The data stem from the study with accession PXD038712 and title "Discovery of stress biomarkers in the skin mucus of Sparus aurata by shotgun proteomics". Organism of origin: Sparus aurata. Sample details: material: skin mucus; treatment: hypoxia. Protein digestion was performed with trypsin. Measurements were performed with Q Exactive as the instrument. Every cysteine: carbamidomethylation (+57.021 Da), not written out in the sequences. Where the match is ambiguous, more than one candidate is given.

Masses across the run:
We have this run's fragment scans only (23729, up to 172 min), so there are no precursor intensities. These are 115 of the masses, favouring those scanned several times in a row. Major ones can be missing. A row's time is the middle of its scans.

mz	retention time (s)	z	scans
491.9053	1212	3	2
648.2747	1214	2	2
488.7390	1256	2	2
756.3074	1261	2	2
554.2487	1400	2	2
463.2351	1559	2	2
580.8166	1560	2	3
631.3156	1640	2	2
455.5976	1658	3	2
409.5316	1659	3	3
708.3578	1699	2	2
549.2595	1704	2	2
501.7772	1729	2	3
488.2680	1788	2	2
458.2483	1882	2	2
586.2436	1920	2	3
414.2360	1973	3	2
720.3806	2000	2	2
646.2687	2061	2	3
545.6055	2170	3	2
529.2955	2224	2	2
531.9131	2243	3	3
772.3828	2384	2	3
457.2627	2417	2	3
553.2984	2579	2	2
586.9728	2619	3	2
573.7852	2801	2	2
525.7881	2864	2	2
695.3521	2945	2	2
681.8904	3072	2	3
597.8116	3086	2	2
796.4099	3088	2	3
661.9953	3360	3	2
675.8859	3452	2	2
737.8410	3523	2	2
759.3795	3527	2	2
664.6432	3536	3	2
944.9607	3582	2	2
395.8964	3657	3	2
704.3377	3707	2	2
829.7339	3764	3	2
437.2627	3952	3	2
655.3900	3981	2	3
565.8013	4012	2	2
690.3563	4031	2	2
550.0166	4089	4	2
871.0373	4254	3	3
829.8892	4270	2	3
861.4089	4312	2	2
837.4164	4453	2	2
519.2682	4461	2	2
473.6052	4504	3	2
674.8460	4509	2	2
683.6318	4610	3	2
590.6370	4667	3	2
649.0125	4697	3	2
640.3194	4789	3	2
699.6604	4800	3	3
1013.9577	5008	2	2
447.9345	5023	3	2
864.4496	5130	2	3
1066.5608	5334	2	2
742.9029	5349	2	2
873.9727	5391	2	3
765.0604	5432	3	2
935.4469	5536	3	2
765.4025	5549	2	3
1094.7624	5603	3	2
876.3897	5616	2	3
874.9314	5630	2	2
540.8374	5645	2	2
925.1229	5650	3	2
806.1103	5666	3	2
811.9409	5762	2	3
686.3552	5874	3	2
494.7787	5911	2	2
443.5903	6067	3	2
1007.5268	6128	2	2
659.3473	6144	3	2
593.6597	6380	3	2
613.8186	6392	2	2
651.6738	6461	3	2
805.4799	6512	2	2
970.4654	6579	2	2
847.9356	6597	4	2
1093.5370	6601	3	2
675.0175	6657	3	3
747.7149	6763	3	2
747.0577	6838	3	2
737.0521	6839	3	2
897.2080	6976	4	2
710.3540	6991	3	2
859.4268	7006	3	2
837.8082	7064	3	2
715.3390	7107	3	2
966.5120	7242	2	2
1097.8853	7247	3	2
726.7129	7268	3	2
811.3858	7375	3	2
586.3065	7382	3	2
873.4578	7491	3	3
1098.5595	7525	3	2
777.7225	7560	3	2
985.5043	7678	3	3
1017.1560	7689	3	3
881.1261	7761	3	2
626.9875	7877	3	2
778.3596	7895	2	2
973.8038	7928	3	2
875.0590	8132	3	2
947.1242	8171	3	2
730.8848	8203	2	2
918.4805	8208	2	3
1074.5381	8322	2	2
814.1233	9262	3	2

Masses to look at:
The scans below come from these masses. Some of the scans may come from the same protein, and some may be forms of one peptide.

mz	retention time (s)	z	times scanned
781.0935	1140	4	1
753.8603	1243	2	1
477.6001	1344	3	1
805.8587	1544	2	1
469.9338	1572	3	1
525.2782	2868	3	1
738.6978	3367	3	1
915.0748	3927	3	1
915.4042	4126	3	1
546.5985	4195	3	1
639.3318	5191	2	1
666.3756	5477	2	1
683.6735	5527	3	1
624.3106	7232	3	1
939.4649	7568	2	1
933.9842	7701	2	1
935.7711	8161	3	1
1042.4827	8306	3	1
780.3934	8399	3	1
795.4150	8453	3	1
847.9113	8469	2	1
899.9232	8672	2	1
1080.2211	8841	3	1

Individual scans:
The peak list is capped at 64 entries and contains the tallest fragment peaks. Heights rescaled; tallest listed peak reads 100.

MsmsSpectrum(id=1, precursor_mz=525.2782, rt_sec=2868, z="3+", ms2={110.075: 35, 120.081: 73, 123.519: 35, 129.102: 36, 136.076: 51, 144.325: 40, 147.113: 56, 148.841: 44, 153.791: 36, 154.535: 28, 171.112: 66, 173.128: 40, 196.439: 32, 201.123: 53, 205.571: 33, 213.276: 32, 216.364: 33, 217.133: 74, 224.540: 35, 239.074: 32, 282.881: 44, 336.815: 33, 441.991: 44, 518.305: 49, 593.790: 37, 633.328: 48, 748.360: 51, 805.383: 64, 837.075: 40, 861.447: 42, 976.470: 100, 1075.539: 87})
Shortlist:
1. IGSLQVDIDDSRQK (0.99)
Interpreted peaks:
y1 147.113
y4 518.305
y5 633.328
y6 748.360
y7 861.447
y8 976.470
y9 1075.539
b2 171.112
y1-H2O 129.102
y10-NH3^2+ 593.790

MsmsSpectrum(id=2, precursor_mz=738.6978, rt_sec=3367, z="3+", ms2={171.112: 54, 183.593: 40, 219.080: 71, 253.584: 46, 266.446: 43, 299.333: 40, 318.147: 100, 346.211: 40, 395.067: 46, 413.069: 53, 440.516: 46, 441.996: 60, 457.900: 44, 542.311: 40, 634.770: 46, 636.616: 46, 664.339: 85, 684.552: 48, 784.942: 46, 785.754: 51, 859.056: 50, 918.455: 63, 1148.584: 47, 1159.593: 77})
Shortlist:
1. AVVENLTDSHGEQAVNQQFK (0.60)
Interpreted peaks:
y5 664.339
y10 1148.584
b2 171.112

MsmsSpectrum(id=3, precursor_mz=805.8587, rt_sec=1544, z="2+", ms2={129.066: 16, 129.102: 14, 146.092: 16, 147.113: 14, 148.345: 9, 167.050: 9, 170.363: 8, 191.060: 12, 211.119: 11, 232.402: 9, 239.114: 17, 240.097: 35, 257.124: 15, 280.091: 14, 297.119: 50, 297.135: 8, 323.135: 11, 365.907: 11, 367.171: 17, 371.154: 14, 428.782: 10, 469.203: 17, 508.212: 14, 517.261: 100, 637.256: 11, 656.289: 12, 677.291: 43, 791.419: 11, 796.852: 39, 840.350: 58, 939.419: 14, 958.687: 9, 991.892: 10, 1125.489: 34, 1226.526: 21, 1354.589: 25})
Shortlist:
1. QQGATGEVYCPSGEK (0.99)
Interpreted peaks:
y1 147.113
y5 517.261
y6 677.291
y7 840.350
y8 939.419
y10 1125.489
y11 1226.526
y13 1354.589
b2 257.124
y1-H2O 129.102
b2-H2O 239.114
b2-NH3 240.097
b3-NH3 297.119
b4-H2O 367.171
b5-NH3 469.203
p-H2O^2+ 796.852
int(GA) 129.066
int(PSGE) 371.154

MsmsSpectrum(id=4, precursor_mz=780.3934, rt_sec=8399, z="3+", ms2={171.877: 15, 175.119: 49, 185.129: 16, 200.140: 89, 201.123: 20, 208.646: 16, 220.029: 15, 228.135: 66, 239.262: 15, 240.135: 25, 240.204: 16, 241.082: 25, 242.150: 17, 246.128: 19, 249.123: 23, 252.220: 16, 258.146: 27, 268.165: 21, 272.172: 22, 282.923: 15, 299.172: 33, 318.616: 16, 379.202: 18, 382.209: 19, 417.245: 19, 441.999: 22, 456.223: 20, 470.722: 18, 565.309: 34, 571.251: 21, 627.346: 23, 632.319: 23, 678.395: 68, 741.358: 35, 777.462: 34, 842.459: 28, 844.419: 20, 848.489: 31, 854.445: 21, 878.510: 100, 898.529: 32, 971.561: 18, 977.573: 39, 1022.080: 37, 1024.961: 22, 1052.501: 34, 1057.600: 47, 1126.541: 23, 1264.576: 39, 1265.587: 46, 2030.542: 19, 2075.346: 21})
Shortlist:
1. QGQYSPMAIEEQVTVIYAGVR (0.90)
Interpreted peaks:
y1 175.119
y5 565.309
y6 678.395
y7 777.462
y8 878.510
y9 977.573
int(AGV) 228.135

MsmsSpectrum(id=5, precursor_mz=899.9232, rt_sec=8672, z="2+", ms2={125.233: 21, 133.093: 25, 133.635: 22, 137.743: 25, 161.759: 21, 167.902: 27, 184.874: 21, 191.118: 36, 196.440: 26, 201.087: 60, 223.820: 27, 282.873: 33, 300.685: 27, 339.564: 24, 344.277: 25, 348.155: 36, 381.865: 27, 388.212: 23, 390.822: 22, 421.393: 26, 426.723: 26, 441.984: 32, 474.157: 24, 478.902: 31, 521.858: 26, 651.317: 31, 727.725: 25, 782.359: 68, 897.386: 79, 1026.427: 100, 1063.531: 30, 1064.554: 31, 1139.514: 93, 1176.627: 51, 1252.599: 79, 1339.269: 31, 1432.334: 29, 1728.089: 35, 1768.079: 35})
Shortlist:
1. AEFAQLLEDMQNSFR (0.99)
Interpreted peaks:
y5 651.317
y6 782.359
y7 897.386
y8 1026.427
y9 1139.514
y10 1252.599
b2 201.087
b3 348.155

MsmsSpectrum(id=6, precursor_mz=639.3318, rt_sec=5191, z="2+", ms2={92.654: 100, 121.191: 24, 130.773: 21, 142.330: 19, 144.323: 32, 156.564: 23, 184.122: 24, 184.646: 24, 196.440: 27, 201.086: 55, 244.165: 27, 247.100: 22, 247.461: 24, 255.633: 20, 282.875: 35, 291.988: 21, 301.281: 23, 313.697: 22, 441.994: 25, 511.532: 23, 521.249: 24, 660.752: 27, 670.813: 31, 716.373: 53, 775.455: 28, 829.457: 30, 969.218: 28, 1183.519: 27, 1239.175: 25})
Shortlist:
1. AETFIGGMNLPK (0.90)
Interpreted peaks:
y2 244.165
y7 716.373
y8 829.457
b2 201.086

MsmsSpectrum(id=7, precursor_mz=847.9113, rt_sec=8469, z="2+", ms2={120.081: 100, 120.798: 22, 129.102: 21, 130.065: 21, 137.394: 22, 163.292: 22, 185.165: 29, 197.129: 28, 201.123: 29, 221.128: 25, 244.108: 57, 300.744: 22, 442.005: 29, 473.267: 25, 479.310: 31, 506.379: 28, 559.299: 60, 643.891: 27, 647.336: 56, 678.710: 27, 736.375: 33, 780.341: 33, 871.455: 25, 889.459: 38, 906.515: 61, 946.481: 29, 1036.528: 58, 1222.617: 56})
Shortlist:
1. GWTQWFELSGDGLAK (0.90)
Interpreted peaks:
y7 647.336
y9 889.459
y10 1036.528
y11 1222.617
b2 244.108
y1-H2O 129.102
y2-NH3 201.123
y9-H2O 871.455
imm(F) 120.081

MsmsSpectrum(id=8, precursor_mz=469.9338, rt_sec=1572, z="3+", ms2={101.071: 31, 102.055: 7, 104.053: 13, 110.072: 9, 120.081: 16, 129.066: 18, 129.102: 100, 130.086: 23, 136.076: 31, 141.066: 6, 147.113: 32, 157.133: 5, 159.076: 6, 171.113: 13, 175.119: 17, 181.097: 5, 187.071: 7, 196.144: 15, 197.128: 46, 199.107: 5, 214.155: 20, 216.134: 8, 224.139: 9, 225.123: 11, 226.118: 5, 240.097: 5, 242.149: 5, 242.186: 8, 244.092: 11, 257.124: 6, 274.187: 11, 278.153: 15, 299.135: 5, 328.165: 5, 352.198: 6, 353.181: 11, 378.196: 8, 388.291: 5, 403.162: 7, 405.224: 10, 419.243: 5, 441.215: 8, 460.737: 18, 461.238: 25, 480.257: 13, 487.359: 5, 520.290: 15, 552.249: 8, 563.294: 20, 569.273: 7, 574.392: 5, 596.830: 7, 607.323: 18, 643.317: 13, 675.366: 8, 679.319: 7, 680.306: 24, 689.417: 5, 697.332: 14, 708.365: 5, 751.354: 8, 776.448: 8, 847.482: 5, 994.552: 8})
Shortlist:
1. SKPTFASDSVLKK (0.99)
Interpreted peaks:
y1 147.113
y3 388.291
y4 487.359
y5 574.392
y6 689.417
y7 776.448
y8 847.482
y9 994.552
y11^2+ 596.830
b2 216.134
y1-H2O 129.102
y1-NH3 130.086
b2-NH3 199.107
imm(F) 120.081

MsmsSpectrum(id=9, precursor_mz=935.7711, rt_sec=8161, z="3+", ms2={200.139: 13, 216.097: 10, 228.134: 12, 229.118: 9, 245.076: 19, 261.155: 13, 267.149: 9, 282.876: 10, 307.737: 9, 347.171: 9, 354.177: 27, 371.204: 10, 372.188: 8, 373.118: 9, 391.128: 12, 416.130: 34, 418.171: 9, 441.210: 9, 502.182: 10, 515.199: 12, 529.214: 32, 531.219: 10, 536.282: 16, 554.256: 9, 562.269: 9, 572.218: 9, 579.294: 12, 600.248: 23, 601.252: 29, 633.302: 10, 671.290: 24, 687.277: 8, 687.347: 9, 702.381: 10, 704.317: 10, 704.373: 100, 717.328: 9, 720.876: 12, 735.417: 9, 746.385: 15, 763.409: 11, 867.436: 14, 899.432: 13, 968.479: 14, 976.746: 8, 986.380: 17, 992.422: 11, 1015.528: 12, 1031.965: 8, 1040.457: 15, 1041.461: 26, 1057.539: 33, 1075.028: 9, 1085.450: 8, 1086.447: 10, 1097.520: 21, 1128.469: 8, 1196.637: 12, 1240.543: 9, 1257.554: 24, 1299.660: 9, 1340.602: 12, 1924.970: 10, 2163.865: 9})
Shortlist:
1. FFGNLAIMDSPQQVCETYPAFQNK (0.90)
Interpreted peaks:
y2 261.155
y4 536.282
y6 704.373
y7 867.436
y8 968.479
y9 1097.520
y10 1257.554
b5 579.294
b7 763.409
y3-H2O 371.204
y3-NH3 372.188
y6-NH3 687.347
b5-NH3 562.269
b6-NH3 633.302
b7-NH3 746.385
a2 267.149
a7 735.417
int(AFQ) 347.171
int(PQQ) 354.177
int(CET-H2O) 373.118
int(CET) 391.128
int(SPQQ) 441.210

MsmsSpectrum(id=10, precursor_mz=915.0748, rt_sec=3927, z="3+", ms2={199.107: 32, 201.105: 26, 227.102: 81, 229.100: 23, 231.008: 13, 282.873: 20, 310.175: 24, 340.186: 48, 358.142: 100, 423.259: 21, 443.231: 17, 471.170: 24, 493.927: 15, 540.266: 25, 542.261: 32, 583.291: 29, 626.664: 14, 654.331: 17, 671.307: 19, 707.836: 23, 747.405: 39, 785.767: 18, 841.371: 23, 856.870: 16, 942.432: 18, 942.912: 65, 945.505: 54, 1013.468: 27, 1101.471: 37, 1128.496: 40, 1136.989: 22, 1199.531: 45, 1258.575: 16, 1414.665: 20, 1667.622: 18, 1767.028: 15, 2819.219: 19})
Shortlist:
1. MPELAESTPEEDSKADASNSACLYK (0.99)
Interpreted peaks:
y2 310.175
y3 423.259
y4 583.291
y5 654.331
y8 942.432
y9 1013.468
y10 1128.496
y11 1199.531
y13 1414.665
y13^2+ 707.836
y17^2+ 942.912
y20^2+ 1101.471
y21^2+ 1136.989
b2 229.100
b3 358.142
b5 542.261
b6 671.307
b8-H2O 841.371
b16-H2O^2+ 856.870
a2 201.105
int(TP) 199.107
int(PE) 227.102
int(PEL) 340.186
int(PEED) 471.170
int(PELAE) 540.266

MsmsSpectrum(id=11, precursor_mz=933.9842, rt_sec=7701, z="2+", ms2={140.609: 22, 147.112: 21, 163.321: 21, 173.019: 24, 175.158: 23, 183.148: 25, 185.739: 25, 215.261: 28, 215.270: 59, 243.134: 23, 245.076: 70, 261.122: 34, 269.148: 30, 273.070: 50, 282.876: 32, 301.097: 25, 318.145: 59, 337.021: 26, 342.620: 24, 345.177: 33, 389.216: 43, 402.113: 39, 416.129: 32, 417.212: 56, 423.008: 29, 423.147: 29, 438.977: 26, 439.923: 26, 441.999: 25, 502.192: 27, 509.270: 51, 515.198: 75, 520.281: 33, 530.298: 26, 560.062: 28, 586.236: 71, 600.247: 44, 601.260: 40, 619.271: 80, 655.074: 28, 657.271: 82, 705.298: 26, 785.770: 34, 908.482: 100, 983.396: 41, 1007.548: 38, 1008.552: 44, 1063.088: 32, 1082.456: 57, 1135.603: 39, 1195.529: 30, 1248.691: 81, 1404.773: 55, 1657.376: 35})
Shortlist:
1. SDPYGVIQVGTQLFQSK (0.90)
Interpreted peaks:
y1 147.112
y4 509.270
y8 908.482
y9 1007.548
y10 1135.603
y11 1248.691
y13 1404.773
b6 619.271
y3-NH3 345.177
b5-H2O 502.192
b6-H2O 601.260
int(PYG) 318.145
int(QLF) 389.216
int(PYGV) 417.212
int(PYGVI) 530.298
y9 isotope 1008.552

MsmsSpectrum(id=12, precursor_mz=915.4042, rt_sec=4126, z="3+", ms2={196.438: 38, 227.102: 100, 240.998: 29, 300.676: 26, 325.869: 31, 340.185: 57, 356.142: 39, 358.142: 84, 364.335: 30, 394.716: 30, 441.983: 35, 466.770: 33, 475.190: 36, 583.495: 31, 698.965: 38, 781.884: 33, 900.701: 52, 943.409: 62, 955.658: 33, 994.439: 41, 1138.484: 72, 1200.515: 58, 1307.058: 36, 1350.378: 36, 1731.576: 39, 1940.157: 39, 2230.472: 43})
Shortlist:
1. MPELAESTPEEDSKADASN[+0.9840]SACLYK (0.35)
Interpreted peaks:
y8 943.409
y11 1200.515
y24^2+ 1307.058
b3 358.142
int(PEL) 340.185

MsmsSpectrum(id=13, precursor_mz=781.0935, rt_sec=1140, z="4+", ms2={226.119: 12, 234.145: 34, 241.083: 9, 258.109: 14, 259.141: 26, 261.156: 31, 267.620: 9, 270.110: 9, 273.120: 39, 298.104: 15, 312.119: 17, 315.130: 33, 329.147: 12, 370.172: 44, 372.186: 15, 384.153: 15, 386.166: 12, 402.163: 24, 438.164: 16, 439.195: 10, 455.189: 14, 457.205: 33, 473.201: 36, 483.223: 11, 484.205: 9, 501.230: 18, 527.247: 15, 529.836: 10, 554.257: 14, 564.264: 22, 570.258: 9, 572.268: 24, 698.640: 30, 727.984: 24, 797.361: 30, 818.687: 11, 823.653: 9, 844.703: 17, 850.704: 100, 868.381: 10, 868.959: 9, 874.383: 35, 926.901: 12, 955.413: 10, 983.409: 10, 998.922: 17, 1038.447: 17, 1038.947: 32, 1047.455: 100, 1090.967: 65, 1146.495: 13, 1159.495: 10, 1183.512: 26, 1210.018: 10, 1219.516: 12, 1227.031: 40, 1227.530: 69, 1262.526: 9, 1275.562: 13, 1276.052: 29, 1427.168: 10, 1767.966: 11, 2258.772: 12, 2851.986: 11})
Shortlist:
1. VSGQEAPSGQSPSGSGDQERESERDSGGESK (0.90)
Interpreted peaks:
y2 234.145
y6 564.264
y14^2+ 797.361
y15^3+ 570.258
y17^2+ 926.901
y18^2+ 955.413
y19^2+ 998.922
y20^2+ 1047.455
y20^3+ 698.640
y21^2+ 1090.967
y23^2+ 1183.512
y24^2+ 1227.031
y25^2+ 1275.562
y25^3+ 850.704
y26^3+ 874.383
b4 372.186
b5 501.230
b6 572.268
y20-H2O^2+ 1038.447
y20-NH3^2+ 1038.947
y22-NH3^2+ 1146.495
b3-H2O 226.119
b5-H2O 483.223
b5-NH3 484.205
b6-H2O 554.257
int(QE) 258.109
int(SGQ) 273.120
int(GQE) 315.130
int(QEA) 329.147
int(PSGQ) 370.172
int(GQEA) 386.166
int(SGQE) 402.163
int(PSGQS) 457.205
y24^2+ isotope 1227.530
y25^2+ isotope 1276.052

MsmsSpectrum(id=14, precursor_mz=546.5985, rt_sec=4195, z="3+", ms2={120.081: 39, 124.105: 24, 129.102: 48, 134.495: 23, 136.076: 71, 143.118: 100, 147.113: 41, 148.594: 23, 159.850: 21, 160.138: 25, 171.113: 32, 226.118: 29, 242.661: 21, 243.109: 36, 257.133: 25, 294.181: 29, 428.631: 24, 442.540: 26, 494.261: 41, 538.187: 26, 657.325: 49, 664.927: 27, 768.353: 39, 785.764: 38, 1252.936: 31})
Shortlist:
1. AVNQLDDPQYAEFK (0.90)
Interpreted peaks:
y1 147.113
y2 294.181
y4 494.261
y5 657.325
b2 171.113
y1-H2O 129.102
y6-NH3 768.353
a2 143.118
int(PQ) 226.118
int(NQ) 243.109
imm(F) 120.081
imm(Y) 136.076

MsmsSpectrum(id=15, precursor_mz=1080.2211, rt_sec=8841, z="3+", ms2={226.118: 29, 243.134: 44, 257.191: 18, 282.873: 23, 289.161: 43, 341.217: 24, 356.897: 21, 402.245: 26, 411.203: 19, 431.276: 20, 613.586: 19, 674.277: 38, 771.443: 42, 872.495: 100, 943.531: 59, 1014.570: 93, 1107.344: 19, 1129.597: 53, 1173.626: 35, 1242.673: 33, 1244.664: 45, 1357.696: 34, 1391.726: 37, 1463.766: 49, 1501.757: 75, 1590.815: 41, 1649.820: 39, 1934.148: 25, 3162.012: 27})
Shortlist:
1. LELAQYREVAAFAQFGSDLDAATQQLLNR (0.99)
Interpreted peaks:
y2 289.161
y3 402.245
y6 771.443
y7 872.495
y8 943.531
y9 1014.570
y10 1129.597
y11 1242.673
y12 1357.696
y14 1501.757
b2 243.134
b10 1173.626
b11 1244.664
b12 1391.726
b14 1590.815
int(LLN) 341.217

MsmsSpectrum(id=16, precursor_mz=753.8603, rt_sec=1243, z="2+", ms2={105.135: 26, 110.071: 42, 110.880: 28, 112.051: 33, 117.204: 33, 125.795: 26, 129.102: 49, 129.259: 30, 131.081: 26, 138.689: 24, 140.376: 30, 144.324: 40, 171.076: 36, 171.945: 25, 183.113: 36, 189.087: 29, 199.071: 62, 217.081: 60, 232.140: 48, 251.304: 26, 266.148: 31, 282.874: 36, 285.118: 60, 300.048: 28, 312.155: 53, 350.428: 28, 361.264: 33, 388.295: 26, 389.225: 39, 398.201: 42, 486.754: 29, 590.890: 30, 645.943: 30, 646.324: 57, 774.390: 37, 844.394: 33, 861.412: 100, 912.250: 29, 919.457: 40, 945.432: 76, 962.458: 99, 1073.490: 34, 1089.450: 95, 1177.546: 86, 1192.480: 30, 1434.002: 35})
Shortlist:
1. ESLSGATSQQER[+0.9840]GR (0.90)
Interpreted peaks:
y2 232.140
y3 389.225
y5 646.324
y6 774.390
y8 962.458
y11 1177.546
b2 217.081
b9 861.412
y7-NH3 844.394
y8-NH3 945.432
y10-NH3 1073.490
b2-H2O 199.071
b3-H2O 312.155
a2 189.087

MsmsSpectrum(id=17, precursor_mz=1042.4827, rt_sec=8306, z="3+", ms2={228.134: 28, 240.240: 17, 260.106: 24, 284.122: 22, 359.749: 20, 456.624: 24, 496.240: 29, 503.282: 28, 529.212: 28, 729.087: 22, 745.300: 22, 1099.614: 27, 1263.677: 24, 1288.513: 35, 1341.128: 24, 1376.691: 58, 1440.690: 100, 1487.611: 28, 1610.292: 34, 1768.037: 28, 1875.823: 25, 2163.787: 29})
Shortlist: no peptide assigned

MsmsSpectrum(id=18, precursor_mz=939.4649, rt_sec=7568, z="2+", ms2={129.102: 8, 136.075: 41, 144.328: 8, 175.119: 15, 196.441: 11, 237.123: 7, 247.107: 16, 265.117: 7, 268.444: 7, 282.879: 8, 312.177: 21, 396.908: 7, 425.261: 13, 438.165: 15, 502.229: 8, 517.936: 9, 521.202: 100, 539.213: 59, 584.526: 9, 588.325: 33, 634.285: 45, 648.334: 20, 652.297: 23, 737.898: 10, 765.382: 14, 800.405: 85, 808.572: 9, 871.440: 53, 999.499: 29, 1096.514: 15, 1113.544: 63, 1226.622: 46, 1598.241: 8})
Shortlist:
1. [-17.0265]-QYYTLLNQAPDYLHR (0.99)
Interpreted peaks:
y1 175.119
y2 312.177
y3 425.261
y4 588.325
y6 800.405
y7 871.440
y8 999.499
y9 1113.544
y10 1226.622
b3 438.165
b4 539.213
b5 652.297
b6 765.382
y9-NH3 1096.514
b4-H2O 521.202
b5-H2O 634.285
a2 247.107
int(YT-CO) 237.123
int(YT) 265.117
imm(Y) 136.075

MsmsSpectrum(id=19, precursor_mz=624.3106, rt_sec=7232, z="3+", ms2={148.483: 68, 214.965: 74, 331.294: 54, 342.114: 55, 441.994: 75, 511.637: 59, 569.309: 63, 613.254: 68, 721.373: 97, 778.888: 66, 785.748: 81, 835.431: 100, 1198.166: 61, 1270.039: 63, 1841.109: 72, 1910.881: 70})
Shortlist:
1. NSLDFRLLPAMFDGM[+15.9949]K (0.80)
2. NSLDFRLLPAM[+15.9949]FDGMK (0.10)
Interpreted peaks (best match):
y5 613.254
y12^2+ 721.373
y13^2+ 778.888
y14^2+ 835.431

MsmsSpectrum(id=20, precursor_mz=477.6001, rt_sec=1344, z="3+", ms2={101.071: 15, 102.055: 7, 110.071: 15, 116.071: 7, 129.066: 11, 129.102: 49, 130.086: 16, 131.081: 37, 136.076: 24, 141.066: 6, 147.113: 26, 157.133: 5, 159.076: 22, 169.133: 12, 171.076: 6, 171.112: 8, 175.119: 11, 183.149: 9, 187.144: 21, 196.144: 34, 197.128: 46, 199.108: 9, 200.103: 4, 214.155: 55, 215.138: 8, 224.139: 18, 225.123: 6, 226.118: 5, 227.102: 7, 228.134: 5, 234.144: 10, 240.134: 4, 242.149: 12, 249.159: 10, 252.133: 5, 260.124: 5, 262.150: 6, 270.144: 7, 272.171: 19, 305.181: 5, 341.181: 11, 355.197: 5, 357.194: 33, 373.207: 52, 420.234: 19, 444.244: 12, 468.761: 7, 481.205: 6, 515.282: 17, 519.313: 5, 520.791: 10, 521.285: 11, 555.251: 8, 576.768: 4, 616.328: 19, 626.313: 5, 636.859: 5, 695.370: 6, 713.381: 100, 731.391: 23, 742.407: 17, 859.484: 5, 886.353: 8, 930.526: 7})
Shortlist:
1. SATIQAKPDTLASK (0.99)
Interpreted peaks:
y1 147.113
y2 234.144
y3 305.181
y5 519.313
y7 731.391
y8 859.484
y9 930.526
y12^2+ 636.859
b2 159.076
b3 260.124
b4 373.207
y1-H2O 129.102
y1-NH3 130.086
y6-H2O 616.328
y7-H2O 713.381
y7-H2O^2+ 357.194
y10-H2O^2+ 520.791
y10-NH3^2+ 521.285
b2-H2O 141.066
b4-H2O 355.197
a2 131.081
int(TI-CO) 187.144
int(TI-H2O) 197.128
int(QA) 200.103
int(IQ-CO) 214.155
int(TI) 215.138
int(IQ) 242.149
int(KPD) 341.181
imm(Q) 101.071

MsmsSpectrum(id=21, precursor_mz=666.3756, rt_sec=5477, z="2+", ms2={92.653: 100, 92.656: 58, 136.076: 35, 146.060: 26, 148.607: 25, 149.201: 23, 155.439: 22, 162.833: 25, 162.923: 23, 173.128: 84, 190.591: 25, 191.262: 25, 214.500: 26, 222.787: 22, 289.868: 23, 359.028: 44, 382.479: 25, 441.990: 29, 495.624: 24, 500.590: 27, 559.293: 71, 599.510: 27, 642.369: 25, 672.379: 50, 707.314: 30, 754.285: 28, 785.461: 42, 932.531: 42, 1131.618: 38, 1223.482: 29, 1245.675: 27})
Shortlist:
1. TVAQFLLGQQAR (0.90)
Interpreted peaks:
y5 559.293
y6 672.379
y7 785.461
y8 932.531
y10 1131.618
a2 173.128

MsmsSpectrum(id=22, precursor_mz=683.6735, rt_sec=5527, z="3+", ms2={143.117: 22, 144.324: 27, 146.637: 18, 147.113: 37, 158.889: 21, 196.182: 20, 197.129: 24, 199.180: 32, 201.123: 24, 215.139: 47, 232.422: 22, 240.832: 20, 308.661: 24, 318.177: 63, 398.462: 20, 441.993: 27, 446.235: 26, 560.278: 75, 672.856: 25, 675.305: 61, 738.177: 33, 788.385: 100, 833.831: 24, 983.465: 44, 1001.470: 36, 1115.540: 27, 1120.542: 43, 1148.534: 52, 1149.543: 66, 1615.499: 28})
Shortlist:
1. ELLVRDDCFILDNGANGK (0.90)
Interpreted peaks:
y1 147.113
y3 318.177
y5 446.235
y6 560.278
y7 675.305
y8 788.385
b8 1001.470
b9 1148.534
b8-H2O 983.465
a2 215.139
a9 1120.542
b9 isotope 1149.543

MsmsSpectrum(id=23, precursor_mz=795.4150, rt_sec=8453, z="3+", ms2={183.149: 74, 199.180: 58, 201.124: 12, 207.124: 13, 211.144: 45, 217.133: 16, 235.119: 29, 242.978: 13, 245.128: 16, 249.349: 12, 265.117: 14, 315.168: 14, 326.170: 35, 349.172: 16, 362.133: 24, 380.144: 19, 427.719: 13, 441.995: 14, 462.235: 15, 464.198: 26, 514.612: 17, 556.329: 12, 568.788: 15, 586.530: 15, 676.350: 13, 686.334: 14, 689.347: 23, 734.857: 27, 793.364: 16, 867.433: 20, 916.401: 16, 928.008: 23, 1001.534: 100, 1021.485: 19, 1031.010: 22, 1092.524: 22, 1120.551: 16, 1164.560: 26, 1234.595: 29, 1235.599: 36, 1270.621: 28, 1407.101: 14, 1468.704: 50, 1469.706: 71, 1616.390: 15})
Shortlist:
1. LLPLDTYVPHAAAVMDLVDSDK isolated at M+1 (0.90)
Interpreted peaks:
y3 349.172
y4 464.198
y6 676.350
y9 1021.485
y10 1092.524
y12 1234.595
y13^2+ 686.334
y14 1468.704
y14^2+ 734.857
a2 199.180
int(PLD) 326.170
int(DTY-H2O) 362.133
int(DTY) 380.144
int(PLDTYV) 689.347
y12 isotope 1235.599
y14 isotope 1469.706

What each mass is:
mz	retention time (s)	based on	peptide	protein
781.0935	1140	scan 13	VSGQEAPSGQSPSGSGDQERESERDSGGESK	NAA10
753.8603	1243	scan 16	ESLSGATSQQER[+0.9840]GR	Uncharacterized LOC115576412 (A0A671WK44)
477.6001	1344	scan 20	SATIQAKPDTLASK	Uncharacterized LOC115576412 (A0A671WK44)
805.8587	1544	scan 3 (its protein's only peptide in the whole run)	QQGATGEVYCPSGEK	IRF2BP2 (rests on one peptide)
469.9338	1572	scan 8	SKPTFASDSVLKK	UCHL1
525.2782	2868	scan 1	IGSLQVDIDDSRQK	HOMER2
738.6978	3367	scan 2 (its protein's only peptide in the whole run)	AVVENLTDSHGEQAVNQQFK (uncertain)	TTC27, if the peptide is right (rests on one peptide)
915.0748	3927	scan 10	MPELAESTPEEDSKADASNSACLYK	CAPG
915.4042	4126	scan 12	MPELAESTPEEDSKADASN[+0.9840]SACLYK (only a guess)	CAPG, if the peptide is right
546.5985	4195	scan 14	AVNQLDDPQYAEFK	apoa1
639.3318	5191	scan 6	AETFIGGMNLPK	a variant or close relative of AKR7L
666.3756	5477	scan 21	TVAQFLLGQQAR	TSFM
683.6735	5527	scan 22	ELLVRDDCFILDNGANGK	CAPG
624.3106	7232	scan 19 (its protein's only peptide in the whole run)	NSLDFRLLPAMFDGM[+15.9949]K (site uncertain)	ABHD2 (rests on one peptide)
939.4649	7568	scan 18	[-17.0265]-QYYTLLNQAPDYLHR	G3BP1
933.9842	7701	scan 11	SDPYGVIQVGTQLFQSK	ESYT2
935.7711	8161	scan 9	FFGNLAIMDSPQQVCETYPAFQNK	PSMD5
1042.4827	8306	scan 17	unknown	-
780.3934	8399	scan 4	QGQYSPMAIEEQVTVIYAGVR	ATP5F1A
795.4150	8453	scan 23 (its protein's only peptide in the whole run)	LLPLDTYVPHAAAVMDLVDSDK isolated at M+1	FUOM (rests on one peptide)
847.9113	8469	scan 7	GWTQWFELSGDGLAK	ESYT2
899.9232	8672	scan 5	AEFAQLLEDMQNSFR	ATP6V1A
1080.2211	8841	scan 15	LELAQYREVAAFAQFGSDLDAATQQLLNR	ATP5F1A

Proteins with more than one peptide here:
- Scans 4 and 15: 2 peptides of ATP synthase subunit alpha (ATP5F1A, A0A671TQ15). These scans cover residues 444-472 and 482-502 of its 561 residues.
- Scans 7 and 11: 2 peptides of Extended synaptotagmin 2 (ESYT2, A0A671Z2Z0). These scans cover residues 339-355 and 869-883 of its 887 residues.
- Scans 10 and 22: 2 peptides of Macrophage-capping protein (CAPG, A0A671VU84). These scans cover residues 241-265 and 287-304 of its 361 residues. Scan 12 may belong here too.
- Scans 16 and 20: 2 peptides of Uncharacterized LOC115576412 (LOC115576412, A0A671WK44). These scans cover residues 748-761 and 1632-1645 of its 2113 residues.